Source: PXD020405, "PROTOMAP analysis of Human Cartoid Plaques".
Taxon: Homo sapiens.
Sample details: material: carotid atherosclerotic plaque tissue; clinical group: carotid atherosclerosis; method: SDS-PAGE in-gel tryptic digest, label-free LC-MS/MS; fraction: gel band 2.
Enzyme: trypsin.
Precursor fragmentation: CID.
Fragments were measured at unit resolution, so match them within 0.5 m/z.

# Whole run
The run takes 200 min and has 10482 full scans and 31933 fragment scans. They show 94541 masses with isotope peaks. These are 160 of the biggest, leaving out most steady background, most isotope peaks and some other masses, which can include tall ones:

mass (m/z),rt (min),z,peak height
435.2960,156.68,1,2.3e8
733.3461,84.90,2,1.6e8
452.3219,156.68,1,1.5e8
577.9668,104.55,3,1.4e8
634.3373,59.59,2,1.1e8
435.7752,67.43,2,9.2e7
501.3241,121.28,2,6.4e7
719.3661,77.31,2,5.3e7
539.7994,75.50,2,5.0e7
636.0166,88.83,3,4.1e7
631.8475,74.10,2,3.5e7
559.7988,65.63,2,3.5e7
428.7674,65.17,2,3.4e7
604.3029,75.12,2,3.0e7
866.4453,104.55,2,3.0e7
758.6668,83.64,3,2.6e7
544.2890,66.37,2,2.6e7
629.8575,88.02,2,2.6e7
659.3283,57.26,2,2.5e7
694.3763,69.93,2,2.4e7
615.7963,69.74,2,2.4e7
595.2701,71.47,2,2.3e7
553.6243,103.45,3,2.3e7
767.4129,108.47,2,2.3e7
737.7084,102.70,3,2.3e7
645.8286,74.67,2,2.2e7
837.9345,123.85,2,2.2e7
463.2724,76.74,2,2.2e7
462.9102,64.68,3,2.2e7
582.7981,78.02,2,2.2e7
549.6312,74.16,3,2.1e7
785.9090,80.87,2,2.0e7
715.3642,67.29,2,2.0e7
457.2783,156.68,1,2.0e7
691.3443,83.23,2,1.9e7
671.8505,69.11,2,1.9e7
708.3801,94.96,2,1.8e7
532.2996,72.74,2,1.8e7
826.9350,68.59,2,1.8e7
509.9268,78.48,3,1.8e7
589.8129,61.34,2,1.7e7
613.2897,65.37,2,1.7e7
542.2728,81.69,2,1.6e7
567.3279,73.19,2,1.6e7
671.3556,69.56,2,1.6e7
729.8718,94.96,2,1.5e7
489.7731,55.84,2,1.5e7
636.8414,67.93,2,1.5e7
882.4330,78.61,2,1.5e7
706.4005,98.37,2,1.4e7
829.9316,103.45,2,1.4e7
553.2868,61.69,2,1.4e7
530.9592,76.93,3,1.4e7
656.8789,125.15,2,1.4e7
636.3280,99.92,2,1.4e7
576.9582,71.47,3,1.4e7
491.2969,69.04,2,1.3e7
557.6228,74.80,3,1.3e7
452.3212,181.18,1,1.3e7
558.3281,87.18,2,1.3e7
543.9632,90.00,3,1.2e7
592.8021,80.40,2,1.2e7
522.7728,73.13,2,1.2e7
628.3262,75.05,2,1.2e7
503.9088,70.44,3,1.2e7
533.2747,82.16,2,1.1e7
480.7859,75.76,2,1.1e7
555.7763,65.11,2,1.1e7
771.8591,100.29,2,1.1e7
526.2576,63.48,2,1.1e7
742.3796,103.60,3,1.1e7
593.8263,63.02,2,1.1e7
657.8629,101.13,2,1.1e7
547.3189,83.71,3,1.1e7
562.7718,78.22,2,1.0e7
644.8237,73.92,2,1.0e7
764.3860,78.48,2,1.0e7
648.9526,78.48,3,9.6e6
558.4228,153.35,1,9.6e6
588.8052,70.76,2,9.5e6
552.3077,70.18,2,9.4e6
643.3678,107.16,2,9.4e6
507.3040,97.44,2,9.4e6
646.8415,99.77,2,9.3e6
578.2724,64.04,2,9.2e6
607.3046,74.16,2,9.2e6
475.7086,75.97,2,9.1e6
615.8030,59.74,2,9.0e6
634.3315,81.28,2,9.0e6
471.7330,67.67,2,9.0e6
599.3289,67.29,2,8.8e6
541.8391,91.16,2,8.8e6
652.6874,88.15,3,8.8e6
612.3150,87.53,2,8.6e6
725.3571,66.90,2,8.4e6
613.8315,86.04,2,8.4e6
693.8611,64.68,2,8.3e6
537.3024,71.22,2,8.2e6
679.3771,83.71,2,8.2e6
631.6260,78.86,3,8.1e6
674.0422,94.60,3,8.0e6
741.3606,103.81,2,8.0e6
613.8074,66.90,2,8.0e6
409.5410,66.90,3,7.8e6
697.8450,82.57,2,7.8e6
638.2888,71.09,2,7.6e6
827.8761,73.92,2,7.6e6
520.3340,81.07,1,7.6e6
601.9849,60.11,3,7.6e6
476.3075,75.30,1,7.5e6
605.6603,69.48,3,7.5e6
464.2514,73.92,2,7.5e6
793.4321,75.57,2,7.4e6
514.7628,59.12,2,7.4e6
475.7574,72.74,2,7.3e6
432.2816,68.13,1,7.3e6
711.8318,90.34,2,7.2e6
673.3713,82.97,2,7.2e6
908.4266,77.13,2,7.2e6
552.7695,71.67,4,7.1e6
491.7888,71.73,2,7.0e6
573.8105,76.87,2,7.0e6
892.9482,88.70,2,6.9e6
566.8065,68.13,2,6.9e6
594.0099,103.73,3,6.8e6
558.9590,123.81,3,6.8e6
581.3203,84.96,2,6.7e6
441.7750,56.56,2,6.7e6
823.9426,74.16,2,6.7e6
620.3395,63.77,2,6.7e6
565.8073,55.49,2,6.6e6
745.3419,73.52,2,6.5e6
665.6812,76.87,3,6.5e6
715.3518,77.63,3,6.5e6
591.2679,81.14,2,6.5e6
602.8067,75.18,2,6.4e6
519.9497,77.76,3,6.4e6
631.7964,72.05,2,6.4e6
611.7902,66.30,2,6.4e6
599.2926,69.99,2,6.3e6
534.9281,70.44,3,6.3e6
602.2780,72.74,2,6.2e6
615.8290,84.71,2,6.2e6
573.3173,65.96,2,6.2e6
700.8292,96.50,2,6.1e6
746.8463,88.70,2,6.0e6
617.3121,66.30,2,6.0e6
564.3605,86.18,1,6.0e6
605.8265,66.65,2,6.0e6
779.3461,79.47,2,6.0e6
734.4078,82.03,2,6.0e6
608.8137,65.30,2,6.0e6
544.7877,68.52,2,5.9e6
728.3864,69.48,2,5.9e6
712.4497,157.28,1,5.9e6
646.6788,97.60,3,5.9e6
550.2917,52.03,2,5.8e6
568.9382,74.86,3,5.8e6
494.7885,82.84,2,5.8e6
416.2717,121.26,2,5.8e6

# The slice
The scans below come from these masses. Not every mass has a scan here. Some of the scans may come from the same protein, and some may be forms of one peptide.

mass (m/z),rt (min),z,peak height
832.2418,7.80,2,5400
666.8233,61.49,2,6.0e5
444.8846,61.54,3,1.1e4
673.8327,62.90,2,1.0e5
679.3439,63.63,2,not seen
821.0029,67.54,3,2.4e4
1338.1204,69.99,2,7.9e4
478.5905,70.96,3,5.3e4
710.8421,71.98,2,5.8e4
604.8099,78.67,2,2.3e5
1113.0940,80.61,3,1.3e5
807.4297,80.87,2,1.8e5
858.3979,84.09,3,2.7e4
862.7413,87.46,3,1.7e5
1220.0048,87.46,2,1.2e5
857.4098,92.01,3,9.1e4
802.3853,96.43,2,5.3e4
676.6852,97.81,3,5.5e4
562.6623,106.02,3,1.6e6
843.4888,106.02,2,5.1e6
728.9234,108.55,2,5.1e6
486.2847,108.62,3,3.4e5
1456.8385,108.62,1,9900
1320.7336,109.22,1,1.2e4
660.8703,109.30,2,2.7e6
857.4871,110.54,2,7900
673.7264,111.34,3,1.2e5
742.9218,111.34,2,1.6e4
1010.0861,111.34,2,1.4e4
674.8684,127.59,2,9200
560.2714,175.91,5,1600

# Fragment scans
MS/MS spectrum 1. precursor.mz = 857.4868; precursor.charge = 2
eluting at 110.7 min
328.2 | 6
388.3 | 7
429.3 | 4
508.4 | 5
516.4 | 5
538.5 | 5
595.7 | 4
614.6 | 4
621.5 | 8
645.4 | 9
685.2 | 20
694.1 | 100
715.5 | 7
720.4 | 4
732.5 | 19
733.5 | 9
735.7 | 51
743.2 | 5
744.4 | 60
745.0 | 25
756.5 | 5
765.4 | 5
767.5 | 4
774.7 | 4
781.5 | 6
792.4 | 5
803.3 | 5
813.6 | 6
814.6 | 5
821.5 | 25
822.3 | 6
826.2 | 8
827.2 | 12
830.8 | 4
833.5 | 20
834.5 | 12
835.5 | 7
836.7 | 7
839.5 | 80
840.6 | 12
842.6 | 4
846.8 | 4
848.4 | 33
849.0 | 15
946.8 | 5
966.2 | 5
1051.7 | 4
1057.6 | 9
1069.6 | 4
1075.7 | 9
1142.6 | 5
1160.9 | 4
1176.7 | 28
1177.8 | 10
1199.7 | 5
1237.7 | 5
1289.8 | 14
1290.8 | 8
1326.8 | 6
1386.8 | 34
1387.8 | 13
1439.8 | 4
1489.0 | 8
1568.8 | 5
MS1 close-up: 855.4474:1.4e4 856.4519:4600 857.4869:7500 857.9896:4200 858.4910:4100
Sequence: LLTPITT(fo)LTSEQIQK
Probability: 0.80
Could also be: LLTPITTLT(fo)SEQIQK (0.10)
Too few site-determining ions to place the modification firmly.
Fragment matches (best match):
ion	m/z
y12 2+	694.1
y13 2+	744.4
y13-H2O 2+	735.7
y12	1386.8
precursor-H2O 2+	848.4
y10	1176.7
y7	833.5
y12-H2O 2+	685.2
y6	732.5
y11	1289.8
y12 13C	1387.8
y7 13C	834.5
y10 13C	1177.8
y5	645.4
y9	1075.7
y9-H2O	1057.6
y6 13C	733.5
b6-H2O	621.5
y11 13C	1290.8
y3	388.3
y6-NH3	715.5
b3	328.2
b12	1326.8
y4	516.4
b5	538.5
b10-H2O	1051.7
b10	1069.6
b13	1439.8

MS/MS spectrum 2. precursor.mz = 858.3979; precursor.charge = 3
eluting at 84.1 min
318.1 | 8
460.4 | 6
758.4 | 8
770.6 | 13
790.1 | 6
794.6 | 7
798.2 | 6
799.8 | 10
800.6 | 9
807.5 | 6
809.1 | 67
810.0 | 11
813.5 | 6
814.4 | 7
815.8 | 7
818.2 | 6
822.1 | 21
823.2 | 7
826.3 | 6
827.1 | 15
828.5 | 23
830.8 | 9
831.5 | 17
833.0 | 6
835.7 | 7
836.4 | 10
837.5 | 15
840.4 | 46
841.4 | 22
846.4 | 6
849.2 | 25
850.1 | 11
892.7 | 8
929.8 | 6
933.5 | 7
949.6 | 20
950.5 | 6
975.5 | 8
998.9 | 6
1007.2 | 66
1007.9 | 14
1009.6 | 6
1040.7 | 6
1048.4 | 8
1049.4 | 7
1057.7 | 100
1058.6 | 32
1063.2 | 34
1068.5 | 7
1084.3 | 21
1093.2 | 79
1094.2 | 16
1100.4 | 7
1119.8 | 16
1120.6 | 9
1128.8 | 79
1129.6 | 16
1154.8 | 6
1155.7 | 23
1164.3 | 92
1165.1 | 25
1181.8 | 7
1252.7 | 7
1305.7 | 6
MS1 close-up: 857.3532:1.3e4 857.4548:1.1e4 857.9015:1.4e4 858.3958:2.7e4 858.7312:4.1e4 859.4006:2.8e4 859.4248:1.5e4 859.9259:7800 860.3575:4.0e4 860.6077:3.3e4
Sequence: M(ox)VAAATN(deam)NLC(cam)EAANAAVQGHASQEK
Probability: 0.45
Could also be: M(ox)VAAATNN(deam)LC(cam)EAANAAVQGHASQEK (0.25); M(ox)VAAATNNLC(cam)EAAN(deam)AAVQGHASQEK (0.15); something unlisted (0.15)
Too few site-determining ions to place the modification firmly.
Fragment matches (best match):
ion	m/z
y20 2+	1057.7
y23 2+	1164.3
y21 2+	1093.2
y22 2+	1128.8
y19 2+	1007.2
b10	1063.2
y21-H2O 2+	1084.3
y18 2+	949.6
y22-H2O 2+	1119.8
y16-H2O 2+	827.1
y17 2+	892.7
b3	318.1
b5	460.4

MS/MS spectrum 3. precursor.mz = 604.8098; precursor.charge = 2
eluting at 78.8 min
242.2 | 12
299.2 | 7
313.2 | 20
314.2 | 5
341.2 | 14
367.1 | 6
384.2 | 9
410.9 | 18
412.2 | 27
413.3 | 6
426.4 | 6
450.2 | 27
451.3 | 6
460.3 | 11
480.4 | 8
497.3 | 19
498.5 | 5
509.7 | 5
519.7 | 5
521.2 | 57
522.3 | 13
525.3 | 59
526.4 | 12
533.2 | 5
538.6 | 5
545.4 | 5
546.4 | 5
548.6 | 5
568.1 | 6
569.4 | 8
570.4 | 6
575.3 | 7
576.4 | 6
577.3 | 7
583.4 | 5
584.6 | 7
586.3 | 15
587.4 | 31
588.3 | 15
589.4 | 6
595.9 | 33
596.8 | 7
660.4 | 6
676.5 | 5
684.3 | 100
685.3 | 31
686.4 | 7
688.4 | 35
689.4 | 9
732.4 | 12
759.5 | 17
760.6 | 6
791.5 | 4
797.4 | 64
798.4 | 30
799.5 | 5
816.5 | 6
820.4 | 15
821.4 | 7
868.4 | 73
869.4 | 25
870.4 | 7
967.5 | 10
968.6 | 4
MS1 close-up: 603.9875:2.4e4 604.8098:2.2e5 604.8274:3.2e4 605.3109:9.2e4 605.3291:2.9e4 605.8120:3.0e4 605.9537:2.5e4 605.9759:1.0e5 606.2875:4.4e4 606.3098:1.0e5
Sequence: LGAVALYAC(cam)DR
Probability: 0.99
Fragment matches:
ion	m/z
y5	684.3
y7	868.4
y6	797.4
b6	525.3
y4	521.2
b7	688.4
precursor-H2O 2+	595.9
y5 13C	685.3
y6 13C	798.4
y3	450.2
b5	412.2
y7 13C	869.4
a4	313.2
a6	497.3
b8	759.5
b4	341.2
y4 13C	522.3
b6 13C	526.4
b3	242.2
y8	967.5
b7 13C	689.4
b8 13C	760.6
b5 13C	413.3
a7	660.4
y3 13C	451.3
y8 13C	968.6

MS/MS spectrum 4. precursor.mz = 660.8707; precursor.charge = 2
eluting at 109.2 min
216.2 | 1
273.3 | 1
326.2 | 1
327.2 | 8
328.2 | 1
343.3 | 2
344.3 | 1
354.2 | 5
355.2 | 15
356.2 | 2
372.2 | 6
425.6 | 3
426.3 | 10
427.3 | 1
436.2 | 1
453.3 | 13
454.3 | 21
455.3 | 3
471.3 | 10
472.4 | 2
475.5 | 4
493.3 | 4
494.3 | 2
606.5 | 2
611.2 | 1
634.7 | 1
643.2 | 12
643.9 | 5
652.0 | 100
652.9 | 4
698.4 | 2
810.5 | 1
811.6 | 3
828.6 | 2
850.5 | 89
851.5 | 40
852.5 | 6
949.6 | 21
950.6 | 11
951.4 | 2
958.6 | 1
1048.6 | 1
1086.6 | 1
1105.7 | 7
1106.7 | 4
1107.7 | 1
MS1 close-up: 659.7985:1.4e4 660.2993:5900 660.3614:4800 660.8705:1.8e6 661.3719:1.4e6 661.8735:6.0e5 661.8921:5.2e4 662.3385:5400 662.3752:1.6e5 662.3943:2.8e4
Sequence: QSGVVPFIFQAK
Probability: 0.99
Fragment matches:
ion	m/z
precursor-H2O 2+	652.0
y7	850.5
y7 13C	851.5
y8	949.6
b5-NH3	454.3
b4-NH3	355.2
b5-H2O	453.3
y8 13C	950.6
b5	471.3
y10	1105.7
b4	372.2
b4-H2O	354.2
y4	493.3
y8 2+	475.5
y10 13C	1106.7
b5-NH3 13C	455.3
b8-NH3	811.6
b4-NH3 13C	356.2
b5 13C	472.4
y4 13C	494.3
b8-H2O	810.5
b2	216.2

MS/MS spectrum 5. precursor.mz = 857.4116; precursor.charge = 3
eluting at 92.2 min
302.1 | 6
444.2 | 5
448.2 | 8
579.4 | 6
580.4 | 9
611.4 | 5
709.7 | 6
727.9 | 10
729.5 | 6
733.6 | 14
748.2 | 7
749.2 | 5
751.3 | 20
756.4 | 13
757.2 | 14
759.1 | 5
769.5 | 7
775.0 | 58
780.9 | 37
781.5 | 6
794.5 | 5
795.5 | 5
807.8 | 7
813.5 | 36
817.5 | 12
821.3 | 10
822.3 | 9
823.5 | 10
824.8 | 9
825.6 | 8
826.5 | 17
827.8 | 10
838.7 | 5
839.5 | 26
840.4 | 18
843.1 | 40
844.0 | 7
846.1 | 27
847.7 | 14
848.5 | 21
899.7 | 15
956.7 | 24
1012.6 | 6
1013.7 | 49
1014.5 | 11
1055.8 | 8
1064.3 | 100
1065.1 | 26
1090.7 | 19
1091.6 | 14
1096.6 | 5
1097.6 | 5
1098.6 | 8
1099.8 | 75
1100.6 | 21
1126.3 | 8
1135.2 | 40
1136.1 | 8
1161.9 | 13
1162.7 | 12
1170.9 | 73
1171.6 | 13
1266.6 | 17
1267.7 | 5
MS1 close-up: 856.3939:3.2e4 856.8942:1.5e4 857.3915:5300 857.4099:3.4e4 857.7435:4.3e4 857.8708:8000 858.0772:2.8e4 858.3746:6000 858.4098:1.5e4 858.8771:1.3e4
Sequence: MVAAATNNLC(cam)E(me)AANAAVQGHASQEK
Probability: 0.35
Could also be: something unlisted (0.65)
Fragment matches:
ion	m/z
y20 2+	1064.3
y21 2+	1099.8
y23 2+	1170.9
y19 2+	1013.7
y22 2+	1135.2
y16 2+	843.1
y23 3+	780.9
y18 2+	956.7
y21-H2O 2+	1090.7
y17 2+	899.7
y21 3+	733.6
y22 3+	757.2
b11-H2O	1171.6
y7	756.4
b3	302.1
y12-H2O 2+	611.4
b5	444.2
b16 2+	794.5
b15 2+	759.1

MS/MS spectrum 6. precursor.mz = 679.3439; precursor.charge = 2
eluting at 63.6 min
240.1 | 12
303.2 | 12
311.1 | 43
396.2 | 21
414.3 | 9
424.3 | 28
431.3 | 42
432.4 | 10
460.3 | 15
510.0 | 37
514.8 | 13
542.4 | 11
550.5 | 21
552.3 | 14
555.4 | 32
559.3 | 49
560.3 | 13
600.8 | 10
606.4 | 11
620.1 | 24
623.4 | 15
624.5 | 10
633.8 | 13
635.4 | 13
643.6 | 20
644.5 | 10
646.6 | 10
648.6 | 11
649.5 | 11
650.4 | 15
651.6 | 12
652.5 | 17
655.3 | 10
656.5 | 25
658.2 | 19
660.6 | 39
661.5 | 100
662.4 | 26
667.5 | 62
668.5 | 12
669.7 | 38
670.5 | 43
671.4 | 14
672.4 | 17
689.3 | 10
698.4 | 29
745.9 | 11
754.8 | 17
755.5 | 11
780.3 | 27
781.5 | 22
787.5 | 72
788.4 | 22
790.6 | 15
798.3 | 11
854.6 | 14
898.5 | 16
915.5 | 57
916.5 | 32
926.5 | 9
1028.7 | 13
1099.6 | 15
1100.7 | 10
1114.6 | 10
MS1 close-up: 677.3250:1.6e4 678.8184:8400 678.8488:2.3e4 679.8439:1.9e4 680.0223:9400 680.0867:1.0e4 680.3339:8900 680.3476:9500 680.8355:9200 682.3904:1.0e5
Sequence: EQALQDLQQQR isolated at M+1
Probability: 0.90
Fragment matches:
ion	m/z
y6	787.5
y7	915.5
y4	559.3
b3-H2O	311.1
y3	431.3
precursor-H2O 2+	669.7
y7 13C	916.5
b4-H2O	424.3
y6 13C	788.4
y9 2+	550.5
y5	672.4
y7-NH3 or a8	898.5
y9	1099.6
b5-H2O	552.3
y8	1028.7
y4 13C	560.3
y8 2+	514.8
y2	303.2
b2-H2O	240.1
b7	798.3
y9 13C	1100.7
y5-NH3	655.3
y3 13C	432.4
b8	926.5
a4 or y3-NH3	414.3

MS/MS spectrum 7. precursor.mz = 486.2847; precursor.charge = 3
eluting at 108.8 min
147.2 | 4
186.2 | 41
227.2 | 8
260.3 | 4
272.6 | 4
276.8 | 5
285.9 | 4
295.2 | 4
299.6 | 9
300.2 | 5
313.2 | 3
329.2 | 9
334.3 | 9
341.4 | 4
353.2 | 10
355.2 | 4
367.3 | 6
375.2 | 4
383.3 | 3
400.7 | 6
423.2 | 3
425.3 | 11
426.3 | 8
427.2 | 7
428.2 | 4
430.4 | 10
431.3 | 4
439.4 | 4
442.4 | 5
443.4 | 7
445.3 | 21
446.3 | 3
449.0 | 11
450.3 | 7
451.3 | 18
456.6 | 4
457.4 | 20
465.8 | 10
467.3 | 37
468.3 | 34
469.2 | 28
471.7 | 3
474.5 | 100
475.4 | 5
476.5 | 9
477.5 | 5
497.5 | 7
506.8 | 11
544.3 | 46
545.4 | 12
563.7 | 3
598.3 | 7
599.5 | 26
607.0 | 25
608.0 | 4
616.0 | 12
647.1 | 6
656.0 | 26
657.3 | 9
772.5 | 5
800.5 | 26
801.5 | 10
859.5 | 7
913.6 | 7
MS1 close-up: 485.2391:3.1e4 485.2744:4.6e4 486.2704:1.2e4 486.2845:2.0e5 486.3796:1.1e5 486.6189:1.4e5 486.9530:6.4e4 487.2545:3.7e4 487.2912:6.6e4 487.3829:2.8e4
Sequence: ILAQATSDLVNAIK
Probability: 0.99
Fragment matches:
ion	m/z
y5	544.3
b13 2+	656.0
b12 2+	599.5
b8	800.5
y12-H2O 2+	607.0
y4	445.3
b9 2+	457.4
y12 2+	616.0
y5 13C	545.4
b10 2+	506.8
y8 2+	430.4
b8 13C	801.5
y6	657.3
b7-H2O 2+	334.3
y6 2+	329.2
b2	227.2
b6	598.3
y8	859.5
b9	913.6
b8 2+	400.7
y7	772.5
y2	260.3
y1	147.2
y4 13C	446.3
y3-H2O	313.2

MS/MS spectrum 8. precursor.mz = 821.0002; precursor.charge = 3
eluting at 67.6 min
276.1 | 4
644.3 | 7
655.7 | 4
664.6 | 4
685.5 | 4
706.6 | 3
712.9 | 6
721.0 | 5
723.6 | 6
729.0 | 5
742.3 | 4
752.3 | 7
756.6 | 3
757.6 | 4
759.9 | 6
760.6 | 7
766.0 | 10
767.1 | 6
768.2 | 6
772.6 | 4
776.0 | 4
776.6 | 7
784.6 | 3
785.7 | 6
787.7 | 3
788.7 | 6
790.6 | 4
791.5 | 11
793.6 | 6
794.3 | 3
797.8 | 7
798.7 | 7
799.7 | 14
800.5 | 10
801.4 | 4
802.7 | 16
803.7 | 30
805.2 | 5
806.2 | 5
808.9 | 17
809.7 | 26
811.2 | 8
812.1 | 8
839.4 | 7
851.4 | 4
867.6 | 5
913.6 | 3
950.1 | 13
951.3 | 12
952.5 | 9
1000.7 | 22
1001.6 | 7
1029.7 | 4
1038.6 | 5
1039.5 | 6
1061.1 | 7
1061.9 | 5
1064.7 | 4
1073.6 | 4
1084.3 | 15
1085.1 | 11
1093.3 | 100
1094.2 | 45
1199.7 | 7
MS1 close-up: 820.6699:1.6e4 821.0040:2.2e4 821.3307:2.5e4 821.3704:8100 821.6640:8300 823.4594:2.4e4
Sequence: FQGQTC(cam)EM(ox)C(cam)QTC(cam)LGVC(cam)AEHK isolated at M+1
Probability: 0.65
Could also be: FQGQ(deam)TC(cam)EM(ox)C(cam)QTC(cam)LGVC(cam)AEHK (0.10); FQGQTC(cam)EM(ox)C(cam)Q(deam)TC(cam)LGVC(cam)AEHK (0.10); something unlisted (0.15)
Fragment matches (best match):
ion	m/z
y18 2+	1093.3
y16 2+	1000.7
y18-H2O 2+ or y18-NH3 2+	1084.3
y15 2+	950.1
y5	644.3
b2	276.1
b7	851.4
y9	1073.6
y8	913.6

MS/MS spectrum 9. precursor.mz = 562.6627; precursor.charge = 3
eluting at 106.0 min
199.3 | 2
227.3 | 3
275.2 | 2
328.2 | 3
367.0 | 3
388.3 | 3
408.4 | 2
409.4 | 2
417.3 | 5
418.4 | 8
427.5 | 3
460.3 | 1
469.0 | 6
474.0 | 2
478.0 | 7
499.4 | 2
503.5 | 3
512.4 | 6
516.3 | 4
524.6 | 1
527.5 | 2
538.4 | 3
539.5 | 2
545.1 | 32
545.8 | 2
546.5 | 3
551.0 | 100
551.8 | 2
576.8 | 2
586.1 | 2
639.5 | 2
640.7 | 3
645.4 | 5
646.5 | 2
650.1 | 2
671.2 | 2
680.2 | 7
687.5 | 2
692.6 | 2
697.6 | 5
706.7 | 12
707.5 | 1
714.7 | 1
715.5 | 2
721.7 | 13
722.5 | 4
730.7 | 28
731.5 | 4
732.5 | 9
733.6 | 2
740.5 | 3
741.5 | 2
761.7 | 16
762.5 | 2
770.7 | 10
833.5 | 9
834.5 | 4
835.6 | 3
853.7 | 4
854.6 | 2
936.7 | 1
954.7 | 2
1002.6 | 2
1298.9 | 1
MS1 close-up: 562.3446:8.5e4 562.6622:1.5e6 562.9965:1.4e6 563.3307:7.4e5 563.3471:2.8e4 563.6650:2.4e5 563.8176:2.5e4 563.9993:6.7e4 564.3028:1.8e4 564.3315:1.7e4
Sequence: LLTPITTLTSEQIQK
Probability: 0.99
Fragment matches:
ion	m/z
y13 2+	730.7
b14-H2O 2+	761.7
y13-H2O 2+	721.7
b13 2+	706.7
b14 2+	770.7
y6	732.5
y7	833.5
b8-H2O 2+	418.4
b9 2+	478.0
y12 2+	680.2
b9-H2O 2+	469.0
b10-H2O 2+	512.4
y7 2+	417.3
b13-H2O 2+	697.6
y5	645.4
b8	853.7
y7 13C	834.5
b3	328.2
b7	740.5
b2	227.3
y6 2+	367.0
b8 2+	427.5
y3	388.3
b5	538.4
y6 13C	733.6
y2	275.2
a2	199.3
b9	954.7
y5 13C	646.5
b8 13C	854.6
b6	639.5
b7 13C	741.5

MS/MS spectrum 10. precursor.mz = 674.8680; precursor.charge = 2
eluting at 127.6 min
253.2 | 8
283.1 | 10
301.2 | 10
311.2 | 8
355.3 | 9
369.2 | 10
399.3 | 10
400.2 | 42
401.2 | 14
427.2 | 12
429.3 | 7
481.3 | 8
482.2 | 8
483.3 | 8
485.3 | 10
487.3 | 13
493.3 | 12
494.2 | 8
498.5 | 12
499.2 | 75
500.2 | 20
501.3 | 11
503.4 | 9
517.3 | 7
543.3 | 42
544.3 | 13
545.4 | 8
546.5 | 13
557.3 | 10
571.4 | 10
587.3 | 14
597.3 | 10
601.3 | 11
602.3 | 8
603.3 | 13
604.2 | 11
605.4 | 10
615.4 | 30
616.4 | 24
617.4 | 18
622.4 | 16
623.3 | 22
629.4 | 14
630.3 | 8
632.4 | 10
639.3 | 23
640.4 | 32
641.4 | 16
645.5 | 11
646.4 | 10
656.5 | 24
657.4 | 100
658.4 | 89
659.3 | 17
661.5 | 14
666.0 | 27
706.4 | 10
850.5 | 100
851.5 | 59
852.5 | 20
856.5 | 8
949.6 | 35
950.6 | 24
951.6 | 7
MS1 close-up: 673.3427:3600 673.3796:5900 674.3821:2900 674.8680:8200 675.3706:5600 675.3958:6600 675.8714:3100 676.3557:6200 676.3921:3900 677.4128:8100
Sequence: (fo)-QSGVVPFIFQAK
Probability: 0.35
Could also be: something unlisted (0.65)
Fragment matches:
ion	m/z
y7	850.5
b5	499.2
y7 13C	851.5
b4	400.2
y8	949.6
precursor-H2O 2+	666.0
y8 13C	950.6
b5 13C	500.2
b4 13C	401.2
y4	493.3
b3-H2O	283.1
b3	301.2
b5-NH3	482.2
b8	856.5
b5-H2O	481.3

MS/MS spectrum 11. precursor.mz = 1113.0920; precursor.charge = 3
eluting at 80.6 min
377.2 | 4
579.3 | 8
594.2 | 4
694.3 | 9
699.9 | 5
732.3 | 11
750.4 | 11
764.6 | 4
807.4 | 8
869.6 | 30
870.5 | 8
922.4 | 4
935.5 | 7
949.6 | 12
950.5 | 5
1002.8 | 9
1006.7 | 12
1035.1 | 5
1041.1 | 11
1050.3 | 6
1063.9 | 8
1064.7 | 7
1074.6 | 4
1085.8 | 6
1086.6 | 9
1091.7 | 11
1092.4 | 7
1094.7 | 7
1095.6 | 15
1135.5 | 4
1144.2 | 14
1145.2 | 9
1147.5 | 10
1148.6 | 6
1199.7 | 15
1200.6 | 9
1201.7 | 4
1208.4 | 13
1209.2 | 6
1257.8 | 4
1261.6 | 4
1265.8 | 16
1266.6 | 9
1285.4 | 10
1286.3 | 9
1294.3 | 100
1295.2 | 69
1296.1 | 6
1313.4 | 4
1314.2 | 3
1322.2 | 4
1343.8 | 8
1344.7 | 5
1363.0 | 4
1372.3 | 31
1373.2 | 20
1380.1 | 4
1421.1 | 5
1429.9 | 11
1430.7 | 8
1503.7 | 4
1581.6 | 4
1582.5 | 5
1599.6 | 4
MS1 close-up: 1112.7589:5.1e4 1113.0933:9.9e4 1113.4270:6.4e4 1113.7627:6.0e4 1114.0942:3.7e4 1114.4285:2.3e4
Sequence: DTDM(ox)DGVGDQC(cam)DN(deam)C(cam)PLEHNPDQLDSDSDR
Probability: 0.45
Could also be: DTDM(ox)DGVGDQC(cam)DNC(cam)PLEHNPDQLDSDSDR isolated at M+1 (0.25); DTDM(ox)DGVGDQC(cam)DNC(cam)PLEHN(deam)PDQLDSDSDR (0.15); DTDM(ox)DGVGDQ(deam)C(cam)DNC(cam)PLEHNPDQLDSDSDR (0.10)
Fragment matches (best match):
ion	m/z
y22 2+	1294.3
y24 2+	1372.3
y15 2+	869.6
b22 2+ or y21 2+	1265.8
y20-H2O 2+	1199.7
b20 2+ or y19 2+	1144.2
y20 2+	1208.4
y17 2+	1006.7
y16 2+	949.6
y27 3+	1041.1
y25 2+	1429.9
b7-H2O	732.3
b7	750.4
y10	1147.5
y26 3+	1002.8
y6	694.3
y7 or b8	807.4
y23 2+	1343.8
y5	579.3
y8	935.5
y10 13C	1148.6
y25-H2O 2+	1421.1
y12 2+	699.9
b5	594.2
y3	377.2
y13 2+	764.6
b9	922.4
b24 2+	1380.1
y26 2+	1503.7
y11	1261.6

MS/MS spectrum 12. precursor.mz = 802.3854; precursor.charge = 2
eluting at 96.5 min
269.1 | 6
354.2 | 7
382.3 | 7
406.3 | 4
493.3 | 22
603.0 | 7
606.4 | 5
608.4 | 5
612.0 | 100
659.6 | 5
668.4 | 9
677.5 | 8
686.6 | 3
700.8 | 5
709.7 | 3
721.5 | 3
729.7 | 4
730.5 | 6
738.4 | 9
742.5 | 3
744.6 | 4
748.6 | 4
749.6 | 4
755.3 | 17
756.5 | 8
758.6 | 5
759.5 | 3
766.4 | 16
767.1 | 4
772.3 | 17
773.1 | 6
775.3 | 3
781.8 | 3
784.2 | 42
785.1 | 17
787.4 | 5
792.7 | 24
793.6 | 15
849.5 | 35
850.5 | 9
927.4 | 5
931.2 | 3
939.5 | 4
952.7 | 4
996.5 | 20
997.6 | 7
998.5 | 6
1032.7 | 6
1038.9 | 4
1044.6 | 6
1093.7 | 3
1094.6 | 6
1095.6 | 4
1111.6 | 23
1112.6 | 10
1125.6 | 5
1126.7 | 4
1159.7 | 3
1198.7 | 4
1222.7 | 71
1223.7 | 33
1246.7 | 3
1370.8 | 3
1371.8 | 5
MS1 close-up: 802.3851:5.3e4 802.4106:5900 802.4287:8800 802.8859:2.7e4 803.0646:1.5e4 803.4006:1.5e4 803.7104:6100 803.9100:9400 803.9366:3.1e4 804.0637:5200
Sequence: N(-nh3)GNLPEFGDAISTASK
Probability: 0.35
Could also be: NGN(-nh3)LPEFGDAISTASK (0.35); something unlisted (0.30)
Too few site-determining ions to place the modification firmly.
Fragment matches (best match):
ion	m/z
y12 2+	612.0
y12	1222.7
y9	849.5
y12 13C	1223.7
b11	1111.6
y5	493.3
y10	996.5
b7	755.3
b11 13C	1112.6
b7-NH3	738.4
y13 2+	668.4
y9 13C	850.5
y7	677.5
a4	354.2
b4	382.3
y10 13C	997.6
b3	269.1
b11-NH3	1094.6
b10	998.5
y6	606.4
b6	608.4
y11	1125.6
b9	927.4
b12	1198.7
y4	406.3
y11 13C	1126.7
b11-NH3 13C	1095.6
b11-H2O	1093.7
b14	1370.8

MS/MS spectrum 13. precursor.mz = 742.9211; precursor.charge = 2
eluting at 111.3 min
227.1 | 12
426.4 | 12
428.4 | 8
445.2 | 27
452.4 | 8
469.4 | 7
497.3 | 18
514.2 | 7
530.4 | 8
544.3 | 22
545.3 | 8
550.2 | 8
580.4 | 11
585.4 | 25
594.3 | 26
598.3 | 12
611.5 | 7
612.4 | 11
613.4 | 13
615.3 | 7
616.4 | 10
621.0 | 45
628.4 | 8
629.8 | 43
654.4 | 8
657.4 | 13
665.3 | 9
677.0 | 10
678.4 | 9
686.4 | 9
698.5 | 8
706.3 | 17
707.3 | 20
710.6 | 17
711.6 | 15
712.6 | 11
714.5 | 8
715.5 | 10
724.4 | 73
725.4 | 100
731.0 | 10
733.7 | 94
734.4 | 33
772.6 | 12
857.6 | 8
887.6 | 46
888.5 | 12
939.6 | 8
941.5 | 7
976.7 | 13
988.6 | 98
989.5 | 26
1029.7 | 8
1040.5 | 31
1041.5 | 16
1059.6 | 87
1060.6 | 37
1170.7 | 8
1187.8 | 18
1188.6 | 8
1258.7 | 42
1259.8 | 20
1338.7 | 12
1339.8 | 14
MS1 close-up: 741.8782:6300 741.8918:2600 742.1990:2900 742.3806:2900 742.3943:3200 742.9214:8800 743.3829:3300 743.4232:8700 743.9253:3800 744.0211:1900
Compared with scan 7, this peptide measures about 28.00 Da heavier. Recurring here: that scan's b2, b6, y4, y5 and y6. Shifted by that mass, divided by the ion's charge: that scan's b9 to 941.5, y8 to 887.6, y12 2+ to 629.8.
Sequence: ILAQATS(fo)DLVNAIK
Probability: 0.90
Fragment matches:
ion	m/z
y9	988.6
precursor-H2O 2+	733.7
y10	1059.6
y8	887.6
y12-H2O 2+	621.0
y12 2+	629.8
y12	1258.7
y10 13C	1060.6
b10	1040.5
y4	445.2
y11 2+	594.3
y9 13C	989.5
y11-H2O 2+	585.4
y5	544.3
y12 13C	1259.8
b5	497.3
b10 13C	1041.5
y6	657.4
b13	1338.7
y8 13C	888.5
b4	426.4
b2	227.1
b6	598.3
b6-H2O	580.4
y13 2+	686.4
y10 2+	530.4
y5 13C	545.3
b9	941.5
a5	469.4

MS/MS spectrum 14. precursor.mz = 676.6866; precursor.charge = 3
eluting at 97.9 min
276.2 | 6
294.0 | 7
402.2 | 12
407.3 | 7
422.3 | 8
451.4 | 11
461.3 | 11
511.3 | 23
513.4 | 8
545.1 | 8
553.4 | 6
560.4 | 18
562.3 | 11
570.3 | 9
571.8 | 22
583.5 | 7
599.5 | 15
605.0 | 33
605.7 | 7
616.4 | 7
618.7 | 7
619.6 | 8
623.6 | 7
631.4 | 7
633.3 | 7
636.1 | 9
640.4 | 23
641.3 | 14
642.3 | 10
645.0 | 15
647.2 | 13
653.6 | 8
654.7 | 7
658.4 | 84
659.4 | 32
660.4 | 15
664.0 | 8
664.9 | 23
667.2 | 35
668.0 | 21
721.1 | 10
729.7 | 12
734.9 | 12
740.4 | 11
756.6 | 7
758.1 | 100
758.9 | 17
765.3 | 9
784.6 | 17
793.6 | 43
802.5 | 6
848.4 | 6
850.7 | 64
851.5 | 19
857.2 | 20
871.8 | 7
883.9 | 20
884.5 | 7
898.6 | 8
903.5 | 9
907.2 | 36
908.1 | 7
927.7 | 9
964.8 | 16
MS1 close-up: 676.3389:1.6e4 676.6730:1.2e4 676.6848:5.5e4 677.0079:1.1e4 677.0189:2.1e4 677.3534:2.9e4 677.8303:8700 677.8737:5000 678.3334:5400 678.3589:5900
Sequence: LNEAAAGLN(deam)QAATELVQASR
Probability: 0.55
Could also be: LNEAAAGLNQ(deam)AATELVQASR (0.15); something unlisted (0.30)
Too few site-determining ions to place the modification firmly.
Fragment matches (best match):
ion	m/z
b13-H2O 2+	605.0
b18 2+	883.9
y5	560.4
b16 2+	784.6
y12 2+	645.0
b15 2+	734.9
y14 2+	729.7
b8	740.4
y4	461.3
y15 2+	765.3
b6	570.3
y8	903.5
b19 2+	927.7
b17 2+	848.4
y7	802.5

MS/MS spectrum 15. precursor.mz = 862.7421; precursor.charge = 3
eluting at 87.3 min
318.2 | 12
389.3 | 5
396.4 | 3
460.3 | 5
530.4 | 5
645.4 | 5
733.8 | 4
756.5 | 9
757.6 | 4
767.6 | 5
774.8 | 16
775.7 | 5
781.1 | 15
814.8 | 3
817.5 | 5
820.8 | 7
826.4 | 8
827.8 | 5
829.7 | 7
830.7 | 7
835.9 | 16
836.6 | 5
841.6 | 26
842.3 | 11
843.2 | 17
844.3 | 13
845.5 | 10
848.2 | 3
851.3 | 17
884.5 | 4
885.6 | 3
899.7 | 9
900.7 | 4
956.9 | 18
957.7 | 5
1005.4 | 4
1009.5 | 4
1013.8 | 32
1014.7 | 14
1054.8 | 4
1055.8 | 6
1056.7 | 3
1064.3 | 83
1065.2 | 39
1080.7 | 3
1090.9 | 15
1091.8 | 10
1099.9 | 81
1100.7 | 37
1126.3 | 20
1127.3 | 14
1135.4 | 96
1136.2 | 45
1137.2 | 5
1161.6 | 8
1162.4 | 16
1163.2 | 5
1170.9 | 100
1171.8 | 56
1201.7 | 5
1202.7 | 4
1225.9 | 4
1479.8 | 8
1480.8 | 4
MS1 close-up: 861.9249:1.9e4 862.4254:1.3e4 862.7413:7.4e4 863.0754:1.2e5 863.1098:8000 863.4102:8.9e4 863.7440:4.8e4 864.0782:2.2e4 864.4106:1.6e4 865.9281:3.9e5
Sequence: M(ox)VAAATNNLC(pam)EAANAAVQGHASQEK
Probability: 0.50
Could also be: something unlisted (0.50)
Fragment matches:
ion	m/z
y23 2+	1170.9
y22 2+	1135.4
y20 2+	1064.3
y21 2+	1099.9
y19 2+	1013.8
y18 2+	956.9
y16 2+ or b17-H2O 2+	843.2
y23 3+	781.1
y21-H2O 2+ or y21-NH3 2+	1090.9
b3	318.2
y17 2+	899.7
y23-H2O 2+	1161.6
b4	389.3
b5	460.3

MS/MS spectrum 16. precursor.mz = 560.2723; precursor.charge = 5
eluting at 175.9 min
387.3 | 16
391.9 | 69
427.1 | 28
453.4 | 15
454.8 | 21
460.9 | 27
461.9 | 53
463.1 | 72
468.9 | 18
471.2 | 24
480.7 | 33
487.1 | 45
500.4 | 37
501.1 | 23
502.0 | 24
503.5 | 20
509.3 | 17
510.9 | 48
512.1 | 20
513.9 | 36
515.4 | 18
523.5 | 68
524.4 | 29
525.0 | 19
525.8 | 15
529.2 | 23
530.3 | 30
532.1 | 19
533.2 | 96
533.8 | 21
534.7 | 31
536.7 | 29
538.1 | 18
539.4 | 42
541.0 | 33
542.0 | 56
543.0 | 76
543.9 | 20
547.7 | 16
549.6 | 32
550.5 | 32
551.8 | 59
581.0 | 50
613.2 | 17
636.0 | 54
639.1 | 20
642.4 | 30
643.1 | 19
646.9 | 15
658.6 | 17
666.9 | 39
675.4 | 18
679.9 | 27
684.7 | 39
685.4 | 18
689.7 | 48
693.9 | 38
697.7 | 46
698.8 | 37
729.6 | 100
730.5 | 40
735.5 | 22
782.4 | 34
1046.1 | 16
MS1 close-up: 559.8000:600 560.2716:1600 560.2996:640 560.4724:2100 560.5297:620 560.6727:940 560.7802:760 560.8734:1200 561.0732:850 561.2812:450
Sequence: no peptide assigned

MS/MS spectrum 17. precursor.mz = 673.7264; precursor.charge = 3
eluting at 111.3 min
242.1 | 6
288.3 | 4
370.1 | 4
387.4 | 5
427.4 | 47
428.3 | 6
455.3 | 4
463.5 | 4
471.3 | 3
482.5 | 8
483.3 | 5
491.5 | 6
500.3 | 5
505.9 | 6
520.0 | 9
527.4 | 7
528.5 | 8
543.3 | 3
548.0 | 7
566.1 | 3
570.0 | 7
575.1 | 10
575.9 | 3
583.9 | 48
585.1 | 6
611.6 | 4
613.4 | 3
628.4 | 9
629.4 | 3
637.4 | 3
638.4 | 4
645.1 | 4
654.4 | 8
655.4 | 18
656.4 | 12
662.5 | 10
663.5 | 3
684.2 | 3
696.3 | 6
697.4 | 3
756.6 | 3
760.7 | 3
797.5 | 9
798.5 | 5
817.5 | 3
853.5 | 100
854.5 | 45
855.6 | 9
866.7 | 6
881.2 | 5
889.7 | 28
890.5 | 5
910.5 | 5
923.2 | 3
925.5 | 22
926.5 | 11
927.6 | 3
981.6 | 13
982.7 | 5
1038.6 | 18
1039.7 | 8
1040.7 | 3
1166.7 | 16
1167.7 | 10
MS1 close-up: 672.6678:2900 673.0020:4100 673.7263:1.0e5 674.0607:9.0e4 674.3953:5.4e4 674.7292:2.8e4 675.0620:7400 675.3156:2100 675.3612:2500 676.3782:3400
Sequence: LKPEDITQIQPQQLVLR
Probability: 0.99
Fragment matches:
ion	m/z
y7	853.5
b10 2+	583.9
y7 2+	427.4
y7 13C	854.5
y15 2+	889.7
b8	925.5
b9	1038.6
b10	1166.7
y8	981.6
b8 13C	926.5
y11 2+	662.5
b10-H2O 2+ or b10-NH3 2+	575.1
b10 13C	1167.7
b9 2+	520.0
y5	628.4
b7	797.5
b9 13C	1039.7
y9 2+	548.0
b2	242.1
y8 2+	491.5
b15 2+	866.7
y3	387.4
y4	500.3
y8 13C	982.7
b7 13C	798.5
b8 2+	463.5
y2	288.3
b16 2+	923.2
y5 13C	629.4
y6	756.6

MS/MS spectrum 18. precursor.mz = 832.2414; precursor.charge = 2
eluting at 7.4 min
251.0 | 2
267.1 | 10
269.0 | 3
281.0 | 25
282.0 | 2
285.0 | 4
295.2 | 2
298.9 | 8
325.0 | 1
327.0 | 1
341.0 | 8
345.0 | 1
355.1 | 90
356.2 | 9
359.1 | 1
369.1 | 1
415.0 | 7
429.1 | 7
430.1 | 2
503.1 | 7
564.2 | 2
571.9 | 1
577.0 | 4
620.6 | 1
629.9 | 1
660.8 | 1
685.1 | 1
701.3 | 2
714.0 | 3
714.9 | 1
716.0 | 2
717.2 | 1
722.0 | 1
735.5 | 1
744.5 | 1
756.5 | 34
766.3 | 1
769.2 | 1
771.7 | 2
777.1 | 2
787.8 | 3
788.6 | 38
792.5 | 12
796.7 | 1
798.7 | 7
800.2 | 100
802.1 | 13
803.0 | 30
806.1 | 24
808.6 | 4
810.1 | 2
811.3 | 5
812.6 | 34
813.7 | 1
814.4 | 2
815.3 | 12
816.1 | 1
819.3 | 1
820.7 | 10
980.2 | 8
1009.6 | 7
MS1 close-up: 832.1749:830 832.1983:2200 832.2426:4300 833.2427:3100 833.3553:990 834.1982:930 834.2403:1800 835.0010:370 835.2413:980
Sequence: none found

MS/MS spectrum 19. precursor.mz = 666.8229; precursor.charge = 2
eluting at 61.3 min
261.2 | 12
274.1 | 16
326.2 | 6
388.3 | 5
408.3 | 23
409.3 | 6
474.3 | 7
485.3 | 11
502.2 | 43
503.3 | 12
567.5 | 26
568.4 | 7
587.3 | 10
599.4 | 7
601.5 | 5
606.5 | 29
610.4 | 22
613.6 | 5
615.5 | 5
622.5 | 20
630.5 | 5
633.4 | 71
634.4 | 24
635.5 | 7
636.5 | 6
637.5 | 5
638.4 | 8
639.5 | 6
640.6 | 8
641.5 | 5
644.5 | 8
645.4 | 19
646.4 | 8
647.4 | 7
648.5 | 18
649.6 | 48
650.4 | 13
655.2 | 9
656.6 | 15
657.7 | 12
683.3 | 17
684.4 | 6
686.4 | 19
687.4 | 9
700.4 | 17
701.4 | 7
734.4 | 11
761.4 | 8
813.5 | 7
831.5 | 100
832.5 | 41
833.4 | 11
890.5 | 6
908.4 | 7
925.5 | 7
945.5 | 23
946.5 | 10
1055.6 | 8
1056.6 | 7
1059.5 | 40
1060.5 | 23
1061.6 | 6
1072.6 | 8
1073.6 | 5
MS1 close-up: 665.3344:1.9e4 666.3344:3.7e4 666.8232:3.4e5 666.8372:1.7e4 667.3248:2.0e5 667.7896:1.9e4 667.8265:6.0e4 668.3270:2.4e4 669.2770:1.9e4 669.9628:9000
Sequence: LC(cam)NNPTPQFGGK
Probability: 0.99
Fragment matches:
ion	m/z
y8	831.5
y6	633.4
b4	502.2
y8 13C	832.5
y10	1059.5
y6 13C	634.4
y9	945.5
y4	408.3
y10 13C	1060.5
y11 2+	610.4
b6	700.4
b6-NH3	683.3
b2	274.1
y3	261.2
b4 13C	503.3
b4-NH3	485.3
y7	734.4
y9 13C	946.5
b9-NH3	1055.6
b9	1072.6
b8-NH3	908.4
b8	925.5
b5	599.4
b6 13C	701.4
y8-H2O	813.5
b9-NH3 13C	1056.6
a4	474.3
y4 13C	409.3
b6-NH3 13C	684.4
y6-H2O	615.5
b3	388.3
b9 13C	1073.6

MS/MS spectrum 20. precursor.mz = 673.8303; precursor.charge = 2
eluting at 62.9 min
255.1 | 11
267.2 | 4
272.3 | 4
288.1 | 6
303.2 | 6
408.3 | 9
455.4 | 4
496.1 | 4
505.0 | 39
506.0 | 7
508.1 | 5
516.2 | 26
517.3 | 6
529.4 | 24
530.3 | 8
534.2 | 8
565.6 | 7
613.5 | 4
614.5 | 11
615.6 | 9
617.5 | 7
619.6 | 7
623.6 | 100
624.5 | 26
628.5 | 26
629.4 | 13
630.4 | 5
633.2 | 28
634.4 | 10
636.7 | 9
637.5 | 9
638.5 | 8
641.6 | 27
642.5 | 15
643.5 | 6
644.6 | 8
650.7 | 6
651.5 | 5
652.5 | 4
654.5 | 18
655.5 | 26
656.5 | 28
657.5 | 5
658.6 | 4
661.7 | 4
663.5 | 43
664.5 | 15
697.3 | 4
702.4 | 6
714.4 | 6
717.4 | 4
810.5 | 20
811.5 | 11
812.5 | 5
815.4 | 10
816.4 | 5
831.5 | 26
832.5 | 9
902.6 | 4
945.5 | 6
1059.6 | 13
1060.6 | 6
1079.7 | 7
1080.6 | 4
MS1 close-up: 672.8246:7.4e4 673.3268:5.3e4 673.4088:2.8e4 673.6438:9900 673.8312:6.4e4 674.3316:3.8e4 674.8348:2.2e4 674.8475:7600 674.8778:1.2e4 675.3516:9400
Against scan 19, the neutral mass is about 14.01 Da heavier. Recurring here: scan 19's y4, y6, y8, y9 and y10. Shifted by that mass, divided by the ion's charge: that scan's b2 to 288.1, b4 to 516.2, b5 to 613.5, b6 to 714.4, y11 2+ to 617.5.
Sequence: LC(pam)NNPTPQFGGK
Probability: 0.90
Fragment matches:
ion	m/z
y6	633.2
y8	831.5
b4	516.2
y10	1059.6
y6 13C	634.4
y8 13C	832.5
y4	408.3
y11 2+	617.5
y9	945.5
b4 13C	517.3
y10 13C	1060.6
b6	714.4
b2	288.1
b5	613.5
b6-NH3	697.3
y7-NH3	717.4

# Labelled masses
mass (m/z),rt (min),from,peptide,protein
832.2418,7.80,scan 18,unlabelled,-
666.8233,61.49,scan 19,LC(cam)NNPTPQFGGK,THBS1
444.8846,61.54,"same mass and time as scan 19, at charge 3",LC(cam)NNPTPQFGGK,THBS1
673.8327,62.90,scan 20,LC(pam)NNPTPQFGGK,THBS1
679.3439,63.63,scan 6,EQALQDLQQQR isolated at M+1,EEA1
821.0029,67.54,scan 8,FQGQTC(cam)EM(ox)C(cam)QTC(cam)LGVC(cam)AEHK isolated at M+1 (modification uncertain),ITGB1
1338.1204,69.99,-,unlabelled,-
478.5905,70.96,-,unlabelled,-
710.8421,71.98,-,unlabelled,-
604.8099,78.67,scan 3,LGAVALYAC(cam)DR,SNED1
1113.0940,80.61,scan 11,DTDM(ox)DGVGDQC(cam)DN(deam)C(cam)PLEHNPDQLDSDSDR (modification uncertain),THBS1
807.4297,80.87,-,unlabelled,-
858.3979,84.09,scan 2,M(ox)VAAATN(deam)NLC(cam)EAANAAVQGHASQEK (only a guess),"TLN1, if the peptide is right"
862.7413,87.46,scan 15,M(ox)VAAATNNLC(pam)EAANAAVQGHASQEK (only a guess),"TLN1, if the peptide is right"
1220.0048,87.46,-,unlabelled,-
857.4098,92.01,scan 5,MVAAATNNLC(cam)E(me)AANAAVQGHASQEK (only a guess),"TLN1, if the peptide is right"
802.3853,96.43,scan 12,N(-nh3)GNLPEFGDAISTASK (only a guess),"TLN1, if the peptide is right"
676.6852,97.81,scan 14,LNEAAAGLN(deam)QAATELVQASR (uncertain),"TLN1, if the peptide is right"
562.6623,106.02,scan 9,LLTPITTLTSEQIQK,COL6A3
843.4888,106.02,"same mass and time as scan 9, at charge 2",LLTPITTLTSEQIQK,COL6A3
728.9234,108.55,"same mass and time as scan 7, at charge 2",ILAQATSDLVNAIK,TLN1
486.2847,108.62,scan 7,ILAQATSDLVNAIK,TLN1
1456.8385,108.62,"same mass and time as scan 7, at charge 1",ILAQATSDLVNAIK,TLN1
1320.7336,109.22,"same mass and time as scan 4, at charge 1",QSGVVPFIFQAK,COL6A3
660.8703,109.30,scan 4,QSGVVPFIFQAK,COL6A3
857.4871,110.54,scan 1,LLTPITT(fo)LTSEQIQK (site uncertain),COL6A3
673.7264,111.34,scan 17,LKPEDITQIQPQQLVLR,ITGB1
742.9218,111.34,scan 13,ILAQATS(fo)DLVNAIK,TLN1
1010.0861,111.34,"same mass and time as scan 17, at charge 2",LKPEDITQIQPQQLVLR,ITGB1
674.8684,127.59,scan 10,(fo)-QSGVVPFIFQAK (only a guess),"COL6A3, if the peptide is right"
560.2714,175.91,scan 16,unlabelled,-

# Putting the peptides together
- Scans 1, 4 and 9: 2 peptides of Collagen alpha-3(VI) chain (COL6A3, P12111). These scans cover residues 965-976 and 1404-1418 of its 3177 residues. Scan 10 may belong here too.
- Scans 8 and 17: 2 peptides of Integrin beta-1 (ITGB1, P05556). These scans cover residues 106-122 and 625-644 of its 798 residues.
- Scans 11, 19 and 20: 2 peptides of Thrombospondin-1 (THBS1, P07996). These scans cover residues 518-529 and 823-851 of its 1170 residues.